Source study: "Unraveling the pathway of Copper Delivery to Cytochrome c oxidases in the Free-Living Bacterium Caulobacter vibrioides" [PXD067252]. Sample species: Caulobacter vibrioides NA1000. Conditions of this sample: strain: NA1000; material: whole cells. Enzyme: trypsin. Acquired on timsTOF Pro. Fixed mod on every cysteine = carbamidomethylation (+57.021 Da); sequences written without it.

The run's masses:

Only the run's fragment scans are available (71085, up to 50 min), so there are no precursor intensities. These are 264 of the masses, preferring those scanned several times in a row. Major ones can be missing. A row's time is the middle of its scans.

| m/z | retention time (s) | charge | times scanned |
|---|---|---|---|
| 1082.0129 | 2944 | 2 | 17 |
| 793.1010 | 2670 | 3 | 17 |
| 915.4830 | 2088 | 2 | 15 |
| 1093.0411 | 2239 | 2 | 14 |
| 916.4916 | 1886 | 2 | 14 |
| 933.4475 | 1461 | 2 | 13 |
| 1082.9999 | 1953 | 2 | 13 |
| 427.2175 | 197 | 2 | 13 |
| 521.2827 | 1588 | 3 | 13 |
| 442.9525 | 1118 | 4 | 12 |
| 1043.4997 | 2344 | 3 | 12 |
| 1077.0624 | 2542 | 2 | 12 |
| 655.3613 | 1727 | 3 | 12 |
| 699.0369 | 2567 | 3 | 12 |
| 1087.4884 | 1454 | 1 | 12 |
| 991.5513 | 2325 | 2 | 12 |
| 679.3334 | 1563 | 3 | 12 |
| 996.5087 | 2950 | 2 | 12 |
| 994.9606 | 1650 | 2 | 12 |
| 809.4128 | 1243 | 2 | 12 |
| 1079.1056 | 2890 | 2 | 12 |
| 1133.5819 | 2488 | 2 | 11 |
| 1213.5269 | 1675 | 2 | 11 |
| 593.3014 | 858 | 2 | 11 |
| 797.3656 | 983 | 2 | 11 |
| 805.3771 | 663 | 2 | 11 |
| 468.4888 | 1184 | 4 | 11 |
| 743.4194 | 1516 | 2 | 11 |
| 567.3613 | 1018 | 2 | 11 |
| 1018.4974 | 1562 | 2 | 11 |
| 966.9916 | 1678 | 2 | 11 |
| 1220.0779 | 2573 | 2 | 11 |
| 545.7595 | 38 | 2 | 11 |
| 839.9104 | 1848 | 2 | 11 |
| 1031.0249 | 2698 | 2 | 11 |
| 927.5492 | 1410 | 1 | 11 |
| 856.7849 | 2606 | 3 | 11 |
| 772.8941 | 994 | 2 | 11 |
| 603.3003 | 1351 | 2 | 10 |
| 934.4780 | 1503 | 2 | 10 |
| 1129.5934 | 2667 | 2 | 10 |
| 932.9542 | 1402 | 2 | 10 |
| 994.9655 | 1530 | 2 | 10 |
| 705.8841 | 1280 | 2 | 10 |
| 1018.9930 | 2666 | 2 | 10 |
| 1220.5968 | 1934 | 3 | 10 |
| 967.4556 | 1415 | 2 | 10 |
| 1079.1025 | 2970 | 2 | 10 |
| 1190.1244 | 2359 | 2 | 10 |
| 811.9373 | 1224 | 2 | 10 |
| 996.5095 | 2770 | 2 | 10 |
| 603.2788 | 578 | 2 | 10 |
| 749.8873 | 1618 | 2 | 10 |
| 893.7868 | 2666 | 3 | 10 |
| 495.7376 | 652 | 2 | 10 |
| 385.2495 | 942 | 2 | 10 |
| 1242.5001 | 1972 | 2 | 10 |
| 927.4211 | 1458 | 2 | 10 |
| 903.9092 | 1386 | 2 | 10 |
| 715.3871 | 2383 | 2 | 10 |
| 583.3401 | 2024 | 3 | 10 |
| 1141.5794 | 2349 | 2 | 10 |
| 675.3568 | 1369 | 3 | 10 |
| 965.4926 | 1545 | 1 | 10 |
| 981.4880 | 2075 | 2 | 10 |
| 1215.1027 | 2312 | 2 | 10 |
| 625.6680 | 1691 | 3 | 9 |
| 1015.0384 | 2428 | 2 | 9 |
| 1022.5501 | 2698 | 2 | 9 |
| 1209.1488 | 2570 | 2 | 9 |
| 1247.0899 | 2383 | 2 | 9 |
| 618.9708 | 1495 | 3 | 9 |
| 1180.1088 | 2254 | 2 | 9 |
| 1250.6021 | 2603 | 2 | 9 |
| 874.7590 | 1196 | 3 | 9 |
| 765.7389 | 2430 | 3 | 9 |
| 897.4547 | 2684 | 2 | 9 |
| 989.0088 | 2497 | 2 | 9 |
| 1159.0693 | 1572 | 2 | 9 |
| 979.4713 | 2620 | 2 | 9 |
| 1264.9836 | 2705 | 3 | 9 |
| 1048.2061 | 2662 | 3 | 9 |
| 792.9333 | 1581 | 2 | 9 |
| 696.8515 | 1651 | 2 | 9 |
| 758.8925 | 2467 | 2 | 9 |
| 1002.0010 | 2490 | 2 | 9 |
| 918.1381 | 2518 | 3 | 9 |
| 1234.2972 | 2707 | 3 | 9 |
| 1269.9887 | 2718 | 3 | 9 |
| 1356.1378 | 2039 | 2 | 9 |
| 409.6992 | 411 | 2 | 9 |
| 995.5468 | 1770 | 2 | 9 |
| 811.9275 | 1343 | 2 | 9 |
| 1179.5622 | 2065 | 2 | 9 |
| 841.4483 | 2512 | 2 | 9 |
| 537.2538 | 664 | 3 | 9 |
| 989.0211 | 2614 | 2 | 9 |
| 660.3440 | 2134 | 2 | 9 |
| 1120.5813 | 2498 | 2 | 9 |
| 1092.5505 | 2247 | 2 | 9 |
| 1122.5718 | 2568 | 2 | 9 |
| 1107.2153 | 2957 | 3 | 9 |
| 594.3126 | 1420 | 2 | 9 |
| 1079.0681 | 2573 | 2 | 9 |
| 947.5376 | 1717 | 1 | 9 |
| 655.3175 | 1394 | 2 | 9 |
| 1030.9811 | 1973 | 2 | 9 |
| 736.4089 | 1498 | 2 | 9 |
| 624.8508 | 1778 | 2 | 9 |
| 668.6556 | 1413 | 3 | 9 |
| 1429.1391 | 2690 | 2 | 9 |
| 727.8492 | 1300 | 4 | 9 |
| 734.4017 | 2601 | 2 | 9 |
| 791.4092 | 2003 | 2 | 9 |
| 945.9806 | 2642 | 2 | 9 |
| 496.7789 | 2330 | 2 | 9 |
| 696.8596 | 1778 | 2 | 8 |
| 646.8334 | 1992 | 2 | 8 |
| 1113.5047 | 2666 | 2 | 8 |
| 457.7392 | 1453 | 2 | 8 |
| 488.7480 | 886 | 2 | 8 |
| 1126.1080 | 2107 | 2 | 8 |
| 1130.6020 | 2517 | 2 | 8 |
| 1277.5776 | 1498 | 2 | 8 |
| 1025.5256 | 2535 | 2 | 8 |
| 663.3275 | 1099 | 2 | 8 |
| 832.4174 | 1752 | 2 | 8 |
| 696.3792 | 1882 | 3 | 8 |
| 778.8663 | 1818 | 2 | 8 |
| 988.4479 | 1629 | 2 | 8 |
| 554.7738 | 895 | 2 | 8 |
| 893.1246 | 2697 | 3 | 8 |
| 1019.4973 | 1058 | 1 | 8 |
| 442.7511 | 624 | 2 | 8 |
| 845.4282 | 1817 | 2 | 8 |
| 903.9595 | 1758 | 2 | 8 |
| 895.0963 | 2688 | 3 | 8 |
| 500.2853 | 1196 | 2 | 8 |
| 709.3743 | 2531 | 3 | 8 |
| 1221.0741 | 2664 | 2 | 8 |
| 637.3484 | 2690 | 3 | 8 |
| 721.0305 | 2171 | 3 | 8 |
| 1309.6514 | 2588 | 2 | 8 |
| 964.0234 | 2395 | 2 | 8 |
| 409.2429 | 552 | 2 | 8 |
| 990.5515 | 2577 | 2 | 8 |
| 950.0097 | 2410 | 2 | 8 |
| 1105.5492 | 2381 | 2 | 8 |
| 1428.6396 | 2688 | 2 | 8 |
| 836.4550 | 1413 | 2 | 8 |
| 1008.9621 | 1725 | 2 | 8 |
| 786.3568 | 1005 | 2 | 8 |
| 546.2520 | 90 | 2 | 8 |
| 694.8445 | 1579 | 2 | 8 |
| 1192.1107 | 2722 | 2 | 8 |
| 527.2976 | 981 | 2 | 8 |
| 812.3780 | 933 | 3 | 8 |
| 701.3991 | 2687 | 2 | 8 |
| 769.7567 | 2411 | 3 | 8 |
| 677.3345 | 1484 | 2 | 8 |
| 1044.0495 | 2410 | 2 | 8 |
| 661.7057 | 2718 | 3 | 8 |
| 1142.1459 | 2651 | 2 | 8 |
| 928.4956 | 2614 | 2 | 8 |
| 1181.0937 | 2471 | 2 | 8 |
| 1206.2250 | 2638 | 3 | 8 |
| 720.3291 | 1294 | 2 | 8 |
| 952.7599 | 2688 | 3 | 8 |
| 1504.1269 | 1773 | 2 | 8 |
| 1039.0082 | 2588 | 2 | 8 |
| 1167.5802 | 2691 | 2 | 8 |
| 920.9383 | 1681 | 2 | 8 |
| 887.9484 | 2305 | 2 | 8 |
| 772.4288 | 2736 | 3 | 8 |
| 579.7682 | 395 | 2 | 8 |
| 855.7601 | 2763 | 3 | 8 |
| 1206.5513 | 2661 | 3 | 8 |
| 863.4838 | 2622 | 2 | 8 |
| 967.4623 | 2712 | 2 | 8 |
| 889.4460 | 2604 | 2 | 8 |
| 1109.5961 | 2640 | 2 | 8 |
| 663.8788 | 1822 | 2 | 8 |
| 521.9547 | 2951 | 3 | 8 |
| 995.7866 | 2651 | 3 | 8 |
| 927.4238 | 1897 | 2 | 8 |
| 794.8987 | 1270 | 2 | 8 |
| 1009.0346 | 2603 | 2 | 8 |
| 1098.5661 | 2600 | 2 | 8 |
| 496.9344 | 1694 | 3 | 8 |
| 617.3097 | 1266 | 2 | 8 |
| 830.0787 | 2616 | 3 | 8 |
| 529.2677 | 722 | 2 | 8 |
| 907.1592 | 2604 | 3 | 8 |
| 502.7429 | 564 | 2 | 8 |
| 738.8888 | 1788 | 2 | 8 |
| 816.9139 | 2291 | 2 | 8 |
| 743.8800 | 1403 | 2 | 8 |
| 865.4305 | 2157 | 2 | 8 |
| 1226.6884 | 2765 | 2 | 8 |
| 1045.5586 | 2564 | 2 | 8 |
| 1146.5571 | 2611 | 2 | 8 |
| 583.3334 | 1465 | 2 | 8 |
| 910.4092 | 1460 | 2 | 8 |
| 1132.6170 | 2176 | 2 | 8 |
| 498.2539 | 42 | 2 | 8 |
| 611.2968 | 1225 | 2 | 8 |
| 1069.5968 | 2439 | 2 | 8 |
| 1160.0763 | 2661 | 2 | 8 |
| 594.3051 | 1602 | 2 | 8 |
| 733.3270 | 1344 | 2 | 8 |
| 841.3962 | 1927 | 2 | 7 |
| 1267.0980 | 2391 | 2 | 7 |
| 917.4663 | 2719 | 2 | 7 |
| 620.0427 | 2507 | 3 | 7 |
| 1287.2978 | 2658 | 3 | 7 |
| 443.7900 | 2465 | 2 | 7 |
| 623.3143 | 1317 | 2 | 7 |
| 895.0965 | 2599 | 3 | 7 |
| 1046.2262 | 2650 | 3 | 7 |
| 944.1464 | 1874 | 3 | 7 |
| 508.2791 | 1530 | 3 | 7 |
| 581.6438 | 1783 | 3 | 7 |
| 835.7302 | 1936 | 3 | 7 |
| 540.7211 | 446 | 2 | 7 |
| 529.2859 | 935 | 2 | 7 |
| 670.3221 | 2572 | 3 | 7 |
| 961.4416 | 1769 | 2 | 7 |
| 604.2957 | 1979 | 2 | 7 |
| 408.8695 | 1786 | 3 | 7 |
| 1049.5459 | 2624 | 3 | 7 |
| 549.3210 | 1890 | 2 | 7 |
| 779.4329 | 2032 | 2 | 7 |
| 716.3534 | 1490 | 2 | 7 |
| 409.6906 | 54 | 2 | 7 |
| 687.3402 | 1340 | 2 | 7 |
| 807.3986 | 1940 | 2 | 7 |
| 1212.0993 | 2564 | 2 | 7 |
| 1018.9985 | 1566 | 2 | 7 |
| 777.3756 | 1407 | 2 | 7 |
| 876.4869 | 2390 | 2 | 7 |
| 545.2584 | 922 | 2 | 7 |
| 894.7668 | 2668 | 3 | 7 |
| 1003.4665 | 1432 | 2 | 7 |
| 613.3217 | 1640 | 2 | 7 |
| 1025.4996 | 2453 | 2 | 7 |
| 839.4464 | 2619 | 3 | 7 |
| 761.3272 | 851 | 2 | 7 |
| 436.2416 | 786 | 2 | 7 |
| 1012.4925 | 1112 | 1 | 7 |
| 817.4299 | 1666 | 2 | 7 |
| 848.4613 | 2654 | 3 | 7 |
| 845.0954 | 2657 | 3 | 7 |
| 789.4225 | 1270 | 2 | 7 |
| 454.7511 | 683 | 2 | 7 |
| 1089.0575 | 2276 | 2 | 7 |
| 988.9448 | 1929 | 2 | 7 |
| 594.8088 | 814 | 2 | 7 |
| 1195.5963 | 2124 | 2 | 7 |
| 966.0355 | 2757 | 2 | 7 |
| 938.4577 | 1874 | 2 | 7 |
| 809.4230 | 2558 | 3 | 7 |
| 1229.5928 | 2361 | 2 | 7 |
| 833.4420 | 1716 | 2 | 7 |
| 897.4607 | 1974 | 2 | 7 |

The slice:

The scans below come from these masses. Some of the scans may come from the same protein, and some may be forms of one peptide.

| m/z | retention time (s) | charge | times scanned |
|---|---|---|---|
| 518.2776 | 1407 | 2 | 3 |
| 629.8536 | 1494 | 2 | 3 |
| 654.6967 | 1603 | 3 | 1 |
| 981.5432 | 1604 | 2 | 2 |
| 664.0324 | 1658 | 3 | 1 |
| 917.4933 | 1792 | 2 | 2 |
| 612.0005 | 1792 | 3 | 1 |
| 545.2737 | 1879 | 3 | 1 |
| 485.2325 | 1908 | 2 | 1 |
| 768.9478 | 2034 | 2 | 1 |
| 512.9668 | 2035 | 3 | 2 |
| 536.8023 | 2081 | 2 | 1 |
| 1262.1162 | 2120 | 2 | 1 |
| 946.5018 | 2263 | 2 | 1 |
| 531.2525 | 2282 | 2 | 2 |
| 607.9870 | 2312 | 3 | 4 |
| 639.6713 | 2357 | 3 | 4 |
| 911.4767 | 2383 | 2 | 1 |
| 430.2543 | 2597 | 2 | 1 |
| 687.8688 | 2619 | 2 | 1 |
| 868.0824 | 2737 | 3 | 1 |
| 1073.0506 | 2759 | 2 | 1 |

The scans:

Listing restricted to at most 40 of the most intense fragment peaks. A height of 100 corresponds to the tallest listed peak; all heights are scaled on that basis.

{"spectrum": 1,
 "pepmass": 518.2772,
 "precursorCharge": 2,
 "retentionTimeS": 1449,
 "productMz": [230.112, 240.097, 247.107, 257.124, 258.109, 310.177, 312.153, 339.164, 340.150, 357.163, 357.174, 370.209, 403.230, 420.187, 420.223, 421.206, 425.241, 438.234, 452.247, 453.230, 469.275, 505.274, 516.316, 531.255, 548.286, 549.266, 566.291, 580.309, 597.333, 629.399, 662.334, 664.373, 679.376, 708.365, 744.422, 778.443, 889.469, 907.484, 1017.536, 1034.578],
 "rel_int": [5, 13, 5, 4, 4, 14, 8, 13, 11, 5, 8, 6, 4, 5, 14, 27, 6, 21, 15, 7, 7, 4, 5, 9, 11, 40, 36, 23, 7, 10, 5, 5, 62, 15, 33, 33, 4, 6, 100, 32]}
Identified fragments: a2 (230.112); b2-H2O (240.097); int QQ (257.124); b2 (258.109); y2 (310.177); b3-H2O (339.164); b3-NH3 (340.150); b3 (357.174); int LQQ (370.209); int QQY (420.187); y3-H2O (420.223); y3-NH3 (421.206); y3 (438.234); b4-H2O (452.247); b4-NH3 (453.230); int VLQQ (469.275); y4-NH3 (549.266); y4 (566.291); b5-H2O (580.309); y5 (679.376); b6-H2O (708.365); y6 (778.443); y7-H2O (889.469); y7 (907.484)
Proposed sequence: QEVLQQYK
P(correct): 99%
From: ATP synthase subunit beta (atpD, Q9A2V9)

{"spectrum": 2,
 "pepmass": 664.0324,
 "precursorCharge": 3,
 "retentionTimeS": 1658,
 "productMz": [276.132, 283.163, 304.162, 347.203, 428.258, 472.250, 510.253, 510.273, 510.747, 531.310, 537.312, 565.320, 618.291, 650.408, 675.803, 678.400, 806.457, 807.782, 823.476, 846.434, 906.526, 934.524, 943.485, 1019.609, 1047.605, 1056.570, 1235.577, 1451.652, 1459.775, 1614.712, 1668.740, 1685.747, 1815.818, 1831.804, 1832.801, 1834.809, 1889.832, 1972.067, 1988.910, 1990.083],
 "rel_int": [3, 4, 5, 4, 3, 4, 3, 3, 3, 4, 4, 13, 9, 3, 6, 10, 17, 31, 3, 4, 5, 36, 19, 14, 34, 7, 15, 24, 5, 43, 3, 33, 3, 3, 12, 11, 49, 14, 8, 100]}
Identified fragments: b5++ (283.163); b4 (428.258); y9++ (472.250); y5 (531.310); b5 (565.320); a6 (650.408); b6 (678.400); b7 (806.457); y8 (846.434); a8 (906.526); b8 (934.524); y9 (943.485); a9 (1019.609); b9 (1047.605); y10 (1056.570); b13 (1459.775); precursor (1990.083)
Proposed sequence: RGTIHLQQLPNNSPSSLK
P(correct): 90%
From: Uncharacterized protein (CCNA_01784, A0A0H3C8T9)
Probable co-eluting peptide: VGFAYTDTDRENYNPAR, 3+, precursor 663.64. Ions: y10 (1235.577); y12 (1451.652); y13 (1614.712); y14 (1685.747); y16 (1889.832)

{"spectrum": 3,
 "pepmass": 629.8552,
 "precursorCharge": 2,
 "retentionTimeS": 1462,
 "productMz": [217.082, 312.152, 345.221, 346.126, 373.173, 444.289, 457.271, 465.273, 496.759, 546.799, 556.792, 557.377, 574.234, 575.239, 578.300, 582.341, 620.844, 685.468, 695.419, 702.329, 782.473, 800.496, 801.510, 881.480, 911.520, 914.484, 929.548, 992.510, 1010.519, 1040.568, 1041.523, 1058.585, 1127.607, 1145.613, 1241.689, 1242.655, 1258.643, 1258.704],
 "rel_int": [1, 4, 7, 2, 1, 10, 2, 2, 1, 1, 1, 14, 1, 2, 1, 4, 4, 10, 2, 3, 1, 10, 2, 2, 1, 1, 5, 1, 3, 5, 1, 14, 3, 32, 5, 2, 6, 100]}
Identified fragments: int SE (217.082); b3-H2O (312.152); y3 (345.221); int SEE (346.126); int EDK (373.173); y4 (444.289); y8++ (465.273); y5 (557.377); b5 (574.234); precursor-H2O++ (620.844); y6 (685.468); b6 (702.329); y7-H2O (782.473); y7 (800.496); y8-H2O (911.520); b8 (914.484); y8 (929.548); y9-H2O (1040.568); y9 (1058.585); y10-H2O (1127.607); y10 (1145.613); precursor (1258.704)
Proposed sequence: LSEEDKLVVAR
P(correct): 99%
From: ATP synthase subunit beta (atpD, Q9A2V9)

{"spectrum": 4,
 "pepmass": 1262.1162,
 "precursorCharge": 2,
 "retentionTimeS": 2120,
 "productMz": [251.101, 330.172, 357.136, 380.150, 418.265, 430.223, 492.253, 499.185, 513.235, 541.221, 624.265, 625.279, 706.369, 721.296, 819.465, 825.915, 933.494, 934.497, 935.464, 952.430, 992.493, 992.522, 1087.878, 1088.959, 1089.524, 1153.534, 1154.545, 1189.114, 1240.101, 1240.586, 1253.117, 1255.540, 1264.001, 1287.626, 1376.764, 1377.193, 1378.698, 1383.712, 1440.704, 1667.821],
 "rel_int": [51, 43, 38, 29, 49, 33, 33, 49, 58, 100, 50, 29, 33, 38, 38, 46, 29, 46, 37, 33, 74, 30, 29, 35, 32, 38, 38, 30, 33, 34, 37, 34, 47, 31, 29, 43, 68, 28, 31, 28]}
Identified fragments: a2 (251.101); y4 (418.265); a4 (513.235); b4 (541.221); y17-NH3++ (825.915); y9 (933.494); y19++ (935.464); b9-H2O (952.430); b22++ (1153.534); precursor-H2O++ (1253.117); y14 (1440.704); y17 (1667.821)
Proposed sequence: YDYVITTGGIGPTHDDITADSIAK
P(correct): 90%
From: Competence/damage-inducible protein CinA (CCNA_02756, A0A0H3CBF9)

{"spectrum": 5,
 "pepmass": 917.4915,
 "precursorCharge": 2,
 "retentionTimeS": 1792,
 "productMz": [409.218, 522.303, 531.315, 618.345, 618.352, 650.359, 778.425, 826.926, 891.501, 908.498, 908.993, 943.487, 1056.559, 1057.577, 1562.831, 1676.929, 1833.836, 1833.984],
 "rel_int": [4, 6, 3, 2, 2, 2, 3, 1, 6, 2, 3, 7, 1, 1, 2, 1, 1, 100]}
Against scan 2, this peptide measures about 156.11 Da lighter. Recurring here: that scan's y5, y9 and y10. Moved by the same mass: that scan's b5 to 409.218 (b4 here), b6 to 522.303 (b5 here), b7 to 650.359 (b6 here), b8 to 778.425 (b7 here), b9 to 891.501 (b8 here).
Identified fragments: b4 (409.218); b5 (522.303); y5 (531.315); y6 (618.345); b6 (650.359); b7 (778.425); b8 (891.501); precursor-H2O++ (908.498); precursor-NH3++ (908.993); y9 (943.487); y10 (1056.559); y14 (1562.831); precursor (1833.984)
Proposed sequence: GTIHLQQLPNNSPSSLK
P(correct): 99%
From: Uncharacterized protein (CCNA_01784, A0A0H3C8T9)

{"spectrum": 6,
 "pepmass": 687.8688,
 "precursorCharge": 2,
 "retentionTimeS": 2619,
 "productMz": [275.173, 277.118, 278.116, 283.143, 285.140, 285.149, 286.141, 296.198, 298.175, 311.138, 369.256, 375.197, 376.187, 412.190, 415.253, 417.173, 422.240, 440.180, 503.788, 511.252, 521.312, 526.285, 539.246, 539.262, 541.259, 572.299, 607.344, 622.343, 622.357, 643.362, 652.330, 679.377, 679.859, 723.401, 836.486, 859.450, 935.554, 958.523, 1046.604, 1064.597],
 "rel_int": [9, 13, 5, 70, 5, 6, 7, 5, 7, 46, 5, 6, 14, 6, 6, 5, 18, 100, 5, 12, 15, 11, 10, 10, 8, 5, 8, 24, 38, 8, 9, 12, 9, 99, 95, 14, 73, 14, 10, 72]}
Identified fragments: y2 (275.173); int FE (277.118); a2 (283.143); b2 (311.138); int FEV (376.187); a3 (412.190); int VLTT (415.253); y3 (422.240); b3 (440.180); a4 (511.252); y4 (521.312); b4 (539.246); y5 (622.357); b5 (652.330); y6 (723.401); y7 (836.486); y8 (935.554); y9 (1064.597)
Proposed sequence: YFEVLTTVFQK
P(correct): 99%
From: Thiol:disulfide interchange protein dsbA (CCNA_00378, A0A0H3C4F0)

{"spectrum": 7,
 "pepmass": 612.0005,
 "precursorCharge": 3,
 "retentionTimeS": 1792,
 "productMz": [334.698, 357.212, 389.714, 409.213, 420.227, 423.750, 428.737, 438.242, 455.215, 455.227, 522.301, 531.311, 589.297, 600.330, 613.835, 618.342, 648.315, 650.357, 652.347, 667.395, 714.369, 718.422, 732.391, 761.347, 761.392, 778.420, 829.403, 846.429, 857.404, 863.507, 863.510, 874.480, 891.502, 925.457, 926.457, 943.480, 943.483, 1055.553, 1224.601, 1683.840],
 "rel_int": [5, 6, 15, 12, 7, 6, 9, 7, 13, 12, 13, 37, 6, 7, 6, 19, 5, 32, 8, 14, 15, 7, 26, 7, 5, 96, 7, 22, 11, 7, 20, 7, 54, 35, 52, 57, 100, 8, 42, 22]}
The same neutral mass as scan 5, at another charge and at about the same time. The peaks in common include scan 5's b4, b5, b6, b7, b8, y5, y6 and y9.
Identified fragments: b7++ (389.714); b4 (409.213); b5 (522.301); y5 (531.311); y6-H2O (600.330); y6 (618.342); b6 (650.357); b12++ (652.347); y7-H2O (714.369); y7 (732.391); b7-NH3 (761.392); b7 (778.420); y8-NH3 (829.403); y8 (846.429); a8 (863.507); b8-NH3 (874.480); b8 (891.502); y9-H2O (925.457); y9-NH3 (926.457); y9 (943.483)
Proposed sequence: GTIHLQQLPNNSPSSLK
P(correct): 99%
From: Uncharacterized protein (CCNA_01784, A0A0H3C8T9)

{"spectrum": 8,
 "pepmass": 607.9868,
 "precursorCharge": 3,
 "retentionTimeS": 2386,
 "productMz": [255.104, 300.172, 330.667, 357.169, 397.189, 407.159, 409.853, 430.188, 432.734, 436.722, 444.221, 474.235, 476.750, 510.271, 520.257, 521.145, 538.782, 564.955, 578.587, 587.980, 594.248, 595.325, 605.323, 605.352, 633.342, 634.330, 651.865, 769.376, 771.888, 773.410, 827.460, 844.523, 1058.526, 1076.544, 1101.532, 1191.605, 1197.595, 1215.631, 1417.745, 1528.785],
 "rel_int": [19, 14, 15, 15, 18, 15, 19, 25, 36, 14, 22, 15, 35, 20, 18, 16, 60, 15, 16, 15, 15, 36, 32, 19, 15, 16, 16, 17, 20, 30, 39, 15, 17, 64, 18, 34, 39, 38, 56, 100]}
Identified fragments: int YQD (407.159); y8++ (432.734); y4 (444.221); int PDVAH (520.257); y10++ (538.782); y11++ (595.325); b11++ (633.342); y12++ (651.865); y14++ (773.410); y10-H2O (1058.526); y10 (1076.544); y13 (1417.745); y14-NH3 (1528.785)
Proposed sequence: LYQDILPDVAHLPGDR
P(correct): 50%
Next best: LYQDLLPDVAHLPGDR, probability 50%
Leucine and isoleucine cannot be told apart here.
From: Ring hydroxylating dioxygenase, alpha-subunit (CCNA_03222, A0A0H3CB50)

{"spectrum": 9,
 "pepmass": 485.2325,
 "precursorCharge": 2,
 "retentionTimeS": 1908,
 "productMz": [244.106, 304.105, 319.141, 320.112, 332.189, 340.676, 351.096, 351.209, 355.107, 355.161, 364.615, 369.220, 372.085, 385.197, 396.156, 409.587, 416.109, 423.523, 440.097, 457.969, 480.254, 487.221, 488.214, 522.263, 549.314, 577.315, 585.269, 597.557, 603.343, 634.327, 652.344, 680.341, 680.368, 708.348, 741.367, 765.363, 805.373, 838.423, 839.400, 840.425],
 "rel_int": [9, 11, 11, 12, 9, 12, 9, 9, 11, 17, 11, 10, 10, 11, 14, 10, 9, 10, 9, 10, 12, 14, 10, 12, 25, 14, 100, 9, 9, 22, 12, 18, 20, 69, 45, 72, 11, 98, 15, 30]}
Identified fragments: y2-H2O (244.106); b3 (385.197); int RPPE (480.254); y4 (488.214); y5 (585.269); int PRPPEG (634.327); b6 (708.348); y6 (741.367); b7 (765.363); y7 (838.423)
Proposed sequence: MPRPPEGW
P(correct): 99%
From: Ring hydroxylating dioxygenase, alpha-subunit (CCNA_03222, A0A0H3CB50)

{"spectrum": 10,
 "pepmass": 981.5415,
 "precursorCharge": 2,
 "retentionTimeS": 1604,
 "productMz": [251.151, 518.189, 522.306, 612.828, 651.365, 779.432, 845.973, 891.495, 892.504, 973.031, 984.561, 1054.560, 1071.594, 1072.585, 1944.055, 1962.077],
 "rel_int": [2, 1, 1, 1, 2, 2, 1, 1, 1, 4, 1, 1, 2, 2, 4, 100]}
Relative to scan 7, this peptide measures about 128.09 Da heavier. Shared peaks include that scan's b5 and b8. Moved by the same mass: scan 7's y9 to 1071.594 (y10 here).
Identified fragments: b5 (522.306); y15++ (845.973); b8 (891.495); b8 iso1 (892.504); precursor-NH3++ (973.031); y10-NH3 (1054.560); y10 (1071.594); precursor (1962.077)
Proposed sequence: GTIHLQQLPNNSPSSLKK
P(correct): 60%
From: Uncharacterized protein (CCNA_01784, A0A0H3C8T9), if the peptide is right

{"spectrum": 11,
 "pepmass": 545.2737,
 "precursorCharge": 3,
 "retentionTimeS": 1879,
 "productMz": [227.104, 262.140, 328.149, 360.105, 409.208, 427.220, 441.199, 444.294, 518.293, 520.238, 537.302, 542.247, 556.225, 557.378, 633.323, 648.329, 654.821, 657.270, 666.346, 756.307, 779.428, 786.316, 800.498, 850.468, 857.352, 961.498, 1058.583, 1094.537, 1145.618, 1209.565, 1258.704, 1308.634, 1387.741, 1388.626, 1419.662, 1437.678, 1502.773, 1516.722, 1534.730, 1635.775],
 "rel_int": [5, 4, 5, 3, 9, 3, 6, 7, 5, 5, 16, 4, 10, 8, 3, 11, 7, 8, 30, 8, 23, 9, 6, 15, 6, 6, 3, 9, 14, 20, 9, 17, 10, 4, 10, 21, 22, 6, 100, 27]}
Compared with scan 3, this peptide measures about 375.10 Da heavier. Shared peaks include that scan's y4, y5, y7, y9 and y10.
Identified fragments: y4 (444.294); y5 (557.378); y7 (800.498); y9 (1058.583); y10 (1145.618); y11 (1258.704); y12 (1387.741); y13 (1502.773)
Proposed sequence: MDELSEEDKLVVAR
P(correct): 99%
From: ATP synthase subunit beta (atpD, Q9A2V9)

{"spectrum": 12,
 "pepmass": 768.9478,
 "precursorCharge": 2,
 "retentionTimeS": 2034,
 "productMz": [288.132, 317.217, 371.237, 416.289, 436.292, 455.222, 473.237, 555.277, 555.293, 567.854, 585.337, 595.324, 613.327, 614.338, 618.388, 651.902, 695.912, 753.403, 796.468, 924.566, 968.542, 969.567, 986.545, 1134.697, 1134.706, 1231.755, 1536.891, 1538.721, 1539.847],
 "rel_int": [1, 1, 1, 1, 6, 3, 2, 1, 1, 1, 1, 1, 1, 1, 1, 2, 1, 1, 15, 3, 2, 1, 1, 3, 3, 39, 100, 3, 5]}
Identified fragments: b3-H2O (288.132); y3 (371.237); int PPLK (436.292); y10++ (567.854); a6 (585.337); b6-H2O (595.324); b6 (613.327); y12++ (651.902); y7 (796.468); y8 (924.566); y10 (1134.697); y11 (1231.755); precursor (1536.891)
Proposed sequence: FSAPPLKPSQIPVR
P(correct): 90%
From: Uncharacterized protein (CCNA_00923, A0A0H3C4Y4)

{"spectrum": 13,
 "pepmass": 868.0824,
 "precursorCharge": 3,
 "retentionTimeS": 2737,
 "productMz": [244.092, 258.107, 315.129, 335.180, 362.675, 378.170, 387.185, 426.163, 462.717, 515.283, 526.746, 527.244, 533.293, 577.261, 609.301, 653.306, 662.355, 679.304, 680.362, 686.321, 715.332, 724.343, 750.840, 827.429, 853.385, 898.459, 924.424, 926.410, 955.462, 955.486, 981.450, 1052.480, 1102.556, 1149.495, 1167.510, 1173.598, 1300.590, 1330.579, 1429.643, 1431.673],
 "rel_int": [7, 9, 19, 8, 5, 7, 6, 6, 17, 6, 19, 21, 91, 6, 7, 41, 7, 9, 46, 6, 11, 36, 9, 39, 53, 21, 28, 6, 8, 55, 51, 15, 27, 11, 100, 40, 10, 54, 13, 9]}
Identified fragments: int GAD (244.092); int EAG (258.107); int AGAD (315.129); b7++ (362.675); int PTST (387.185); b9++ (462.717); y5-H2O (515.283); b11++ (526.746); b11++ iso1 (527.244); y5 (533.293); b6 (653.306); y6-H2O (662.355); y6 (680.362); b14++ (715.332); b7 (724.343); b15++ (750.840); y7 (827.429); b8 (853.385); y8 (898.459); b9 (924.424); y9 (955.486); b10 (981.450); b11 (1052.480); y10 (1102.556); b12-H2O (1149.495); b12 (1167.510); y11 (1173.598); b13 (1330.579); b14 (1429.643)
Proposed sequence: HLAMEAAEAGADYVAFGAFFPTSTK
P(correct): 99%
From: Thiamine-phosphate synthase (thiE, A0A0H3CD41)

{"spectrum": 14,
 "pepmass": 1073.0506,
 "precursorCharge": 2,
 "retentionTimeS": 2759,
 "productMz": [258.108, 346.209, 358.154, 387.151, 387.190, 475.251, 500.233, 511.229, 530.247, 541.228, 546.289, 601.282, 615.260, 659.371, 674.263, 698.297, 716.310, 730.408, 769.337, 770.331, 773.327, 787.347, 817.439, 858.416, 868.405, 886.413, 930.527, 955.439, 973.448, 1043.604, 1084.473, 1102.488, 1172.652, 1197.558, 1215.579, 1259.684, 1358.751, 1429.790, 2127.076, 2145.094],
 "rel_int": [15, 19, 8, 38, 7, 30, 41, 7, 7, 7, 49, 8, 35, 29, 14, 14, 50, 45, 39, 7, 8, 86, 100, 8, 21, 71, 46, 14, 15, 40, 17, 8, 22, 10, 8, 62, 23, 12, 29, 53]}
Identified fragments: b3 (258.108); y4 (346.209); b4 (387.151); int DTAV (387.190); y5 (475.251); b5 (500.233); y6 (546.289); b6 (615.260); y7 (659.371); b7-H2O (698.297); b7 (716.310); y8 (730.408); b8-H2O (769.337); b8 (787.347); y9 (817.439); a9 (858.416); b9-H2O (868.405); b9 (886.413); y10 (930.527); b10-H2O (955.439); b10 (973.448); y11 (1043.604); b11-H2O (1084.473); b11 (1102.488); y12 (1172.652); b12-H2O (1197.558); b12 (1215.579); y13 (1259.684); y14 (1358.751); y15 (1429.790); precursor (2145.094)
Proposed sequence: DAAELDTAVSELISALAEAGAK
P(correct): 99%
From: Competence/damage-inducible protein CinA (CCNA_02756, A0A0H3CBF9)

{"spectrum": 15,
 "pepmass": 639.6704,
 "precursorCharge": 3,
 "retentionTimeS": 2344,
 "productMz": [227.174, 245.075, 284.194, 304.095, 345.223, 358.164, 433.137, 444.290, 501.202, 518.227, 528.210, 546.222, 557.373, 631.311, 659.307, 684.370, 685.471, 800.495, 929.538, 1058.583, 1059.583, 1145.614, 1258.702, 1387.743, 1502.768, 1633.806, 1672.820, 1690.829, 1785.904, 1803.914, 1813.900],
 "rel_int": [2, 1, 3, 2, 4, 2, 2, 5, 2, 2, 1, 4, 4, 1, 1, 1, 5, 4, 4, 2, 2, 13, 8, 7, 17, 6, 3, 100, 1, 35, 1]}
Relative to scan 11, the neutral mass is about 283.19 Da heavier. The peaks in common include that scan's y4, y5, y7, y9, y10, y11, y12 and y13.
Identified fragments: b2 (227.174); int DE (245.075); b3 (284.194); int GMD (304.095); y3 (345.223); int GMDE (433.137); y4 (444.290); y5 (557.373); a6 (631.311); b6 (659.307); y6 (685.471); y7 (800.495); y8 (929.538); y9 (1058.583); y9 iso1 (1059.583); y10 (1145.614); y11 (1258.702); y12 (1387.743); y13 (1502.768); y14 (1633.806); y15-H2O (1672.820); y15 (1690.829); y16-H2O (1785.904); y16 (1803.914)
Proposed sequence: ILGMDELSEEDKLVVAR
P(correct): 99%
From: ATP synthase subunit beta (atpD, Q9A2V9)

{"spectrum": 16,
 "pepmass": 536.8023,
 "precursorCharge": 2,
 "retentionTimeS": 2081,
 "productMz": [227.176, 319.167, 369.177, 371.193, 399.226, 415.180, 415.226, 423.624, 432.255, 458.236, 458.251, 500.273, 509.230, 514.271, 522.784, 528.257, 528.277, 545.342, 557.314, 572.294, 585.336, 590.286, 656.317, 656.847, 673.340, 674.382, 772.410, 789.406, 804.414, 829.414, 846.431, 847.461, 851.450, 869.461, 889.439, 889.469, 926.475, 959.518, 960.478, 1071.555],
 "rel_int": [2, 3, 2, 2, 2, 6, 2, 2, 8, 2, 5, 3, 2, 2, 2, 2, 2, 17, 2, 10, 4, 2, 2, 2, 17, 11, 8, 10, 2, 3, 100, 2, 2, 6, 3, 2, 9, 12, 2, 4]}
Identified fragments: b2 (227.176); y3 (319.167); b4 (399.226); int IGDE (415.180); y4-NH3 (415.226); y4 (432.255); a5 (500.273); b5 (528.257); y5 (545.342); y6 (674.382); y7 (789.406); y8-NH3 (829.414); y8 (846.431); y9 (959.518)
Proposed sequence: IIGDEILSGR
P(correct): 99%
From: Competence/damage-inducible protein CinA (CCNA_02756, A0A0H3CBF9)

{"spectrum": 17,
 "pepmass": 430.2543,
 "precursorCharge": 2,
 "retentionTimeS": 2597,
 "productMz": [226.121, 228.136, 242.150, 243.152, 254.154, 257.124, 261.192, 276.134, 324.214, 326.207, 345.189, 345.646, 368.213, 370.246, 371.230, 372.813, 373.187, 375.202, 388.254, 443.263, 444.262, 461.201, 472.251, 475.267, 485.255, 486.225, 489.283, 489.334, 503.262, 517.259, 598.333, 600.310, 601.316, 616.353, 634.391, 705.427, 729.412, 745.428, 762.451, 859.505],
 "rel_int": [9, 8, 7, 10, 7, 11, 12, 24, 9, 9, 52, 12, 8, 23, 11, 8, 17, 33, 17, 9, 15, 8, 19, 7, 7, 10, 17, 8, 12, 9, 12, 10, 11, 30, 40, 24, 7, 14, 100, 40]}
Identified fragments: b3 (226.121); int GAF (276.134); a4 (345.189); y3-H2O (370.246); y3-NH3 (371.230); b4 (373.187); int FVQ (375.202); y3 (388.254); a5 (444.262); b5 (472.251); b6 (600.310); y5 (634.391); y6 (705.427); y7-NH3 (745.428); y7 (762.451); precursor (859.505)
Proposed sequence: PGAFVQLK
P(correct): 99%
From: ATP synthase subunit beta (atpD, Q9A2V9)

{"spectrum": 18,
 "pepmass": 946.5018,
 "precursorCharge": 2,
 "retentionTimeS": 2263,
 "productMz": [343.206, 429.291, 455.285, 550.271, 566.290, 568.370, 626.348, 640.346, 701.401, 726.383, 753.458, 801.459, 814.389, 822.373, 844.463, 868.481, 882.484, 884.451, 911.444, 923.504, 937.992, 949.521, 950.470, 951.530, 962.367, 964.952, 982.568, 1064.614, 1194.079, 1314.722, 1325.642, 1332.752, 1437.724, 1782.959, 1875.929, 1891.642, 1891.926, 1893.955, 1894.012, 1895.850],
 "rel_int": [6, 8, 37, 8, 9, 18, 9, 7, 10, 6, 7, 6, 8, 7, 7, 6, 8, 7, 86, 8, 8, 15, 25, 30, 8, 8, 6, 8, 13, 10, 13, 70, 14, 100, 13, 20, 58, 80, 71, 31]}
Identified fragments: b4 (455.285); b5 (568.370); b7 (753.458); y7 (814.389); b8 (868.481); y8 (911.444); precursor-NH3++ (937.992); y13 (1437.724)
Proposed sequence: EIVLINADIPPYGHANR
P(correct): 90%
From: SsrA-binding protein (smpB, B8H482)

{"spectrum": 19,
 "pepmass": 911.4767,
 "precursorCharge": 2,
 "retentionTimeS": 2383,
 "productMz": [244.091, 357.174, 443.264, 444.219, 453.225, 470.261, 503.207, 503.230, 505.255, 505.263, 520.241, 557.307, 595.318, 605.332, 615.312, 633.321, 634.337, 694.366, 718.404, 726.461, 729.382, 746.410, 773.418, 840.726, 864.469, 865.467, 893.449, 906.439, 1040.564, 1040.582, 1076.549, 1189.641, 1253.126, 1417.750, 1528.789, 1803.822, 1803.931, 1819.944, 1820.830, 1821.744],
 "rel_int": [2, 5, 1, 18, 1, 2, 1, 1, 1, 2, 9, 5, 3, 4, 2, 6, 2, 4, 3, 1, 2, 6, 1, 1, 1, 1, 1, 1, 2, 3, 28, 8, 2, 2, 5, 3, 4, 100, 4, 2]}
Identified fragments: int QD (244.091); y4 (444.219); int QDIL (470.261); b4-NH3 (503.207); b4 (520.241); y5 (557.307); y11++ (595.318); a5 (605.332); b5-H2O (615.312); b5 (633.321); y6 (694.366); b6-NH3 (729.382); b6 (746.410); y14++ (773.418); y8 (864.469); y10 (1076.549); y11 (1189.641); y13 (1417.750); y14-NH3 (1528.789)
Proposed sequence: LYQDILPDVAHLPGDR
P(correct): 50%
Next best: LYQDLLPDVAHLPGDR, probability 50%
Leucine and isoleucine cannot be told apart here.
From: Ring hydroxylating dioxygenase, alpha-subunit (CCNA_03222, A0A0H3CB50)

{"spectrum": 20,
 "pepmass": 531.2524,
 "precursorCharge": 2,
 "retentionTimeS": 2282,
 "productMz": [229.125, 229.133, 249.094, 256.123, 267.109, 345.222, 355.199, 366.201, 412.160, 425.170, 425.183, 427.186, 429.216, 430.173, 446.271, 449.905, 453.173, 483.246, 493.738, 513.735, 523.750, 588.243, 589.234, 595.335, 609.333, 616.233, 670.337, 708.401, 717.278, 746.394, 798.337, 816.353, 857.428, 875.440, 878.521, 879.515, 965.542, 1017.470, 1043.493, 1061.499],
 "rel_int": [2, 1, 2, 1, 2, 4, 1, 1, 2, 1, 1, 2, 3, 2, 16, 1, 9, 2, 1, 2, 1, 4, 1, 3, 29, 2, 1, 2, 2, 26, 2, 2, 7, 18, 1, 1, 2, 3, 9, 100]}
Identified fragments: y2-NH3 (229.133); int EH (267.109); y3 (345.222); int EHY-H2O (412.160); y7-H2O++ (429.216); int EHY (430.173); y4 (446.271); b4 (453.173); y8-H2O++ (493.738); a5 (588.243); y5 (609.333); b5 (616.233); b6 (717.278); y6 (746.394); b7-H2O (798.337); b7 (816.353); y7-H2O (857.428); y7 (875.440); precursor (1061.499)
Proposed sequence: GEEHYTVAR
P(correct): 99%
From: ATP synthase subunit beta (atpD, Q9A2V9)

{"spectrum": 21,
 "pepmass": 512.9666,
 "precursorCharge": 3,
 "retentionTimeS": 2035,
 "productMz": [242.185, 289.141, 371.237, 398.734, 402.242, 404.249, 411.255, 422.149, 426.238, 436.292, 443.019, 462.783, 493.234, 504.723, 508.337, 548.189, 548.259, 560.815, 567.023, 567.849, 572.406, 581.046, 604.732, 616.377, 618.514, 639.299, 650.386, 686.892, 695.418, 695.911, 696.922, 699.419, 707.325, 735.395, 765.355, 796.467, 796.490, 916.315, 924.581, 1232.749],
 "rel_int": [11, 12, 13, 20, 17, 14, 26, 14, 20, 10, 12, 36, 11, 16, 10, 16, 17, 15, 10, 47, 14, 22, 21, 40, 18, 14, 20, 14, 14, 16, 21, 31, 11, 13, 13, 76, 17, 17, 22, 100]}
The same neutral mass as scan 12, in a different charge state and at about the same time. The peaks in common include scan 12's y3, y7, y8 and y10++.
Identified fragments: y3 (371.237); y7++ (398.734); y11+++ (411.255); int PPLK (436.292); y8++ (462.783); y10++ (567.849); y11++ (616.377); y13-NH3++ (686.892); y13++ (695.418); y6 (699.419); y7 (796.467); y8 (924.581)
Proposed sequence: FSAPPLKPSQIPVR
P(correct): 99%
From: Uncharacterized protein (CCNA_00923, A0A0H3C4Y4)

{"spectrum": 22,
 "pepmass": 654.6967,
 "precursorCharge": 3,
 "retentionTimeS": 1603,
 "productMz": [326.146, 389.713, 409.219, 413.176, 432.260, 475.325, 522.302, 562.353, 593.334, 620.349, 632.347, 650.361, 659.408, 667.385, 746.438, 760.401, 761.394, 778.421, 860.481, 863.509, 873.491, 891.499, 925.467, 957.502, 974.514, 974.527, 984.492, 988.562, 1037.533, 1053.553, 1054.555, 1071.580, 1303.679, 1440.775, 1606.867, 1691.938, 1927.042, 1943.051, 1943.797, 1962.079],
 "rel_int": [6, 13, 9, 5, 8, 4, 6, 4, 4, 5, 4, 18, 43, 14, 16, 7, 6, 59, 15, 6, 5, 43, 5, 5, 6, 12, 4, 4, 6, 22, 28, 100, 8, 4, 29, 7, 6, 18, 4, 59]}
Against scan 7, this peptide measures about 128.09 Da heavier. Shared peaks include scan 7's b4, b5, b6, b7, b7++ and b8. Moved by the same mass: that scan's y5 to 659.408 (y6 here), y6 to 746.438 (y7 here), y7 to 860.481 (y8 here), y8 to 974.527 (y9 here), y9 to 1071.580 (y10 here).
Identified fragments: int PNN (326.146); b7++ (389.713); b4 (409.219); int PNNS (413.176); y4 (475.325); b5 (522.302); y5 (562.353); b6-H2O (632.347); b6 (650.361); y6 (659.408); y7 (746.438); b7-H2O (760.401); b7-NH3 (761.394); b7 (778.421); y8 (860.481); a8 (863.509); b8-H2O (873.491); b8 (891.499); y9-NH3 (957.502); y9 (974.527); b9 (988.562); y10-H2O (1053.553); y10-NH3 (1054.555); y10 (1071.580); b12 (1303.679); y13 (1440.775); precursor (1962.079)
Proposed sequence: GTIHLQQLPNNSPSSLKK
P(correct): 99%
From: Uncharacterized protein (CCNA_01784, A0A0H3C8T9)

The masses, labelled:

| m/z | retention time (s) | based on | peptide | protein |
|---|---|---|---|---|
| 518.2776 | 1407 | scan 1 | QEVLQQYK | atpD |
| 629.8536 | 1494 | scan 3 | LSEEDKLVVAR | atpD |
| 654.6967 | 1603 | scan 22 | GTIHLQQLPNNSPSSLKK | Uncharacterized protein (A0A0H3C8T9) |
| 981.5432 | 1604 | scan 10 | GTIHLQQLPNNSPSSLKK (uncertain) | Uncharacterized protein (A0A0H3C8T9), if the peptide is right |
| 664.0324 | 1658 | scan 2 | RGTIHLQQLPNNSPSSLK | Uncharacterized protein (A0A0H3C8T9) |
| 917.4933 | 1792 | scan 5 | GTIHLQQLPNNSPSSLK | Uncharacterized protein (A0A0H3C8T9) |
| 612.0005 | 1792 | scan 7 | GTIHLQQLPNNSPSSLK | Uncharacterized protein (A0A0H3C8T9) |
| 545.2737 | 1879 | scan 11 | MDELSEEDKLVVAR | atpD |
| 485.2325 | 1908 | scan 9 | MPRPPEGW | Ring hydroxylating dioxygenase, alpha-subunit (A0A0H3CB50) |
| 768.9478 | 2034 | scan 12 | FSAPPLKPSQIPVR | Uncharacterized protein (A0A0H3C4Y4) |
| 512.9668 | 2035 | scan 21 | FSAPPLKPSQIPVR | Uncharacterized protein (A0A0H3C4Y4) |
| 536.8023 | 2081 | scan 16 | IIGDEILSGR | Competence/damage-inducible protein CinA (A0A0H3CBF9) |
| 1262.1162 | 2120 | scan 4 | YDYVITTGGIGPTHDDITADSIAK | Competence/damage-inducible protein CinA (A0A0H3CBF9) |
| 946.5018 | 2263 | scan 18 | EIVLINADIPPYGHANR | smpB |
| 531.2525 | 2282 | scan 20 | GEEHYTVAR | atpD |
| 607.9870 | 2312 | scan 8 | LYQDILPDVAHLPGDR (I or L uncertain) | Ring hydroxylating dioxygenase, alpha-subunit (A0A0H3CB50) |
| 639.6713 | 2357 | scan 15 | ILGMDELSEEDKLVVAR | atpD |
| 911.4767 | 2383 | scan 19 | LYQDILPDVAHLPGDR (I or L uncertain) | Ring hydroxylating dioxygenase, alpha-subunit (A0A0H3CB50) |
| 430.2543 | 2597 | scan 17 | PGAFVQLK | atpD |
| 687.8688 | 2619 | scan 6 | YFEVLTTVFQK | Thiol:disulfide interchange protein dsbA (A0A0H3C4F0) |
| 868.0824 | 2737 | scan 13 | HLAMEAAEAGADYVAFGAFFPTSTK | thiE |
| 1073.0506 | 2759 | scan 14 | DAAELDTAVSELISALAEAGAK | Competence/damage-inducible protein CinA (A0A0H3CBF9) |

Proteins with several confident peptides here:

- Scans 1, 3, 11, 15, 17 and 20: 6 peptides of ATP synthase subunit beta (atpD, Q9A2V9). These scans cover residues 426-434, 437-444, 452-468 and 490-497 of its 539 residues.
- Scans 2, 5, 7 and 22: 3 peptides of Uncharacterized protein (CCNA_01784, A0A0H3C8T9). These scans cover residues 54-72 of its 130 residues. Scan 10 may belong here too.
- Scans 4, 14 and 16: 3 peptides of Competence/damage-inducible protein CinA (CCNA_02756, A0A0H3CBF9). These scans cover residues 11-20, 64-87 and 222-243 of its 252 residues.
- Scans 8, 9 and 19: 2 peptides of Ring hydroxylating dioxygenase, alpha-subunit (CCNA_03222, A0A0H3CB50). These scans cover residues 269-284 and 397-404 of its 404 residues.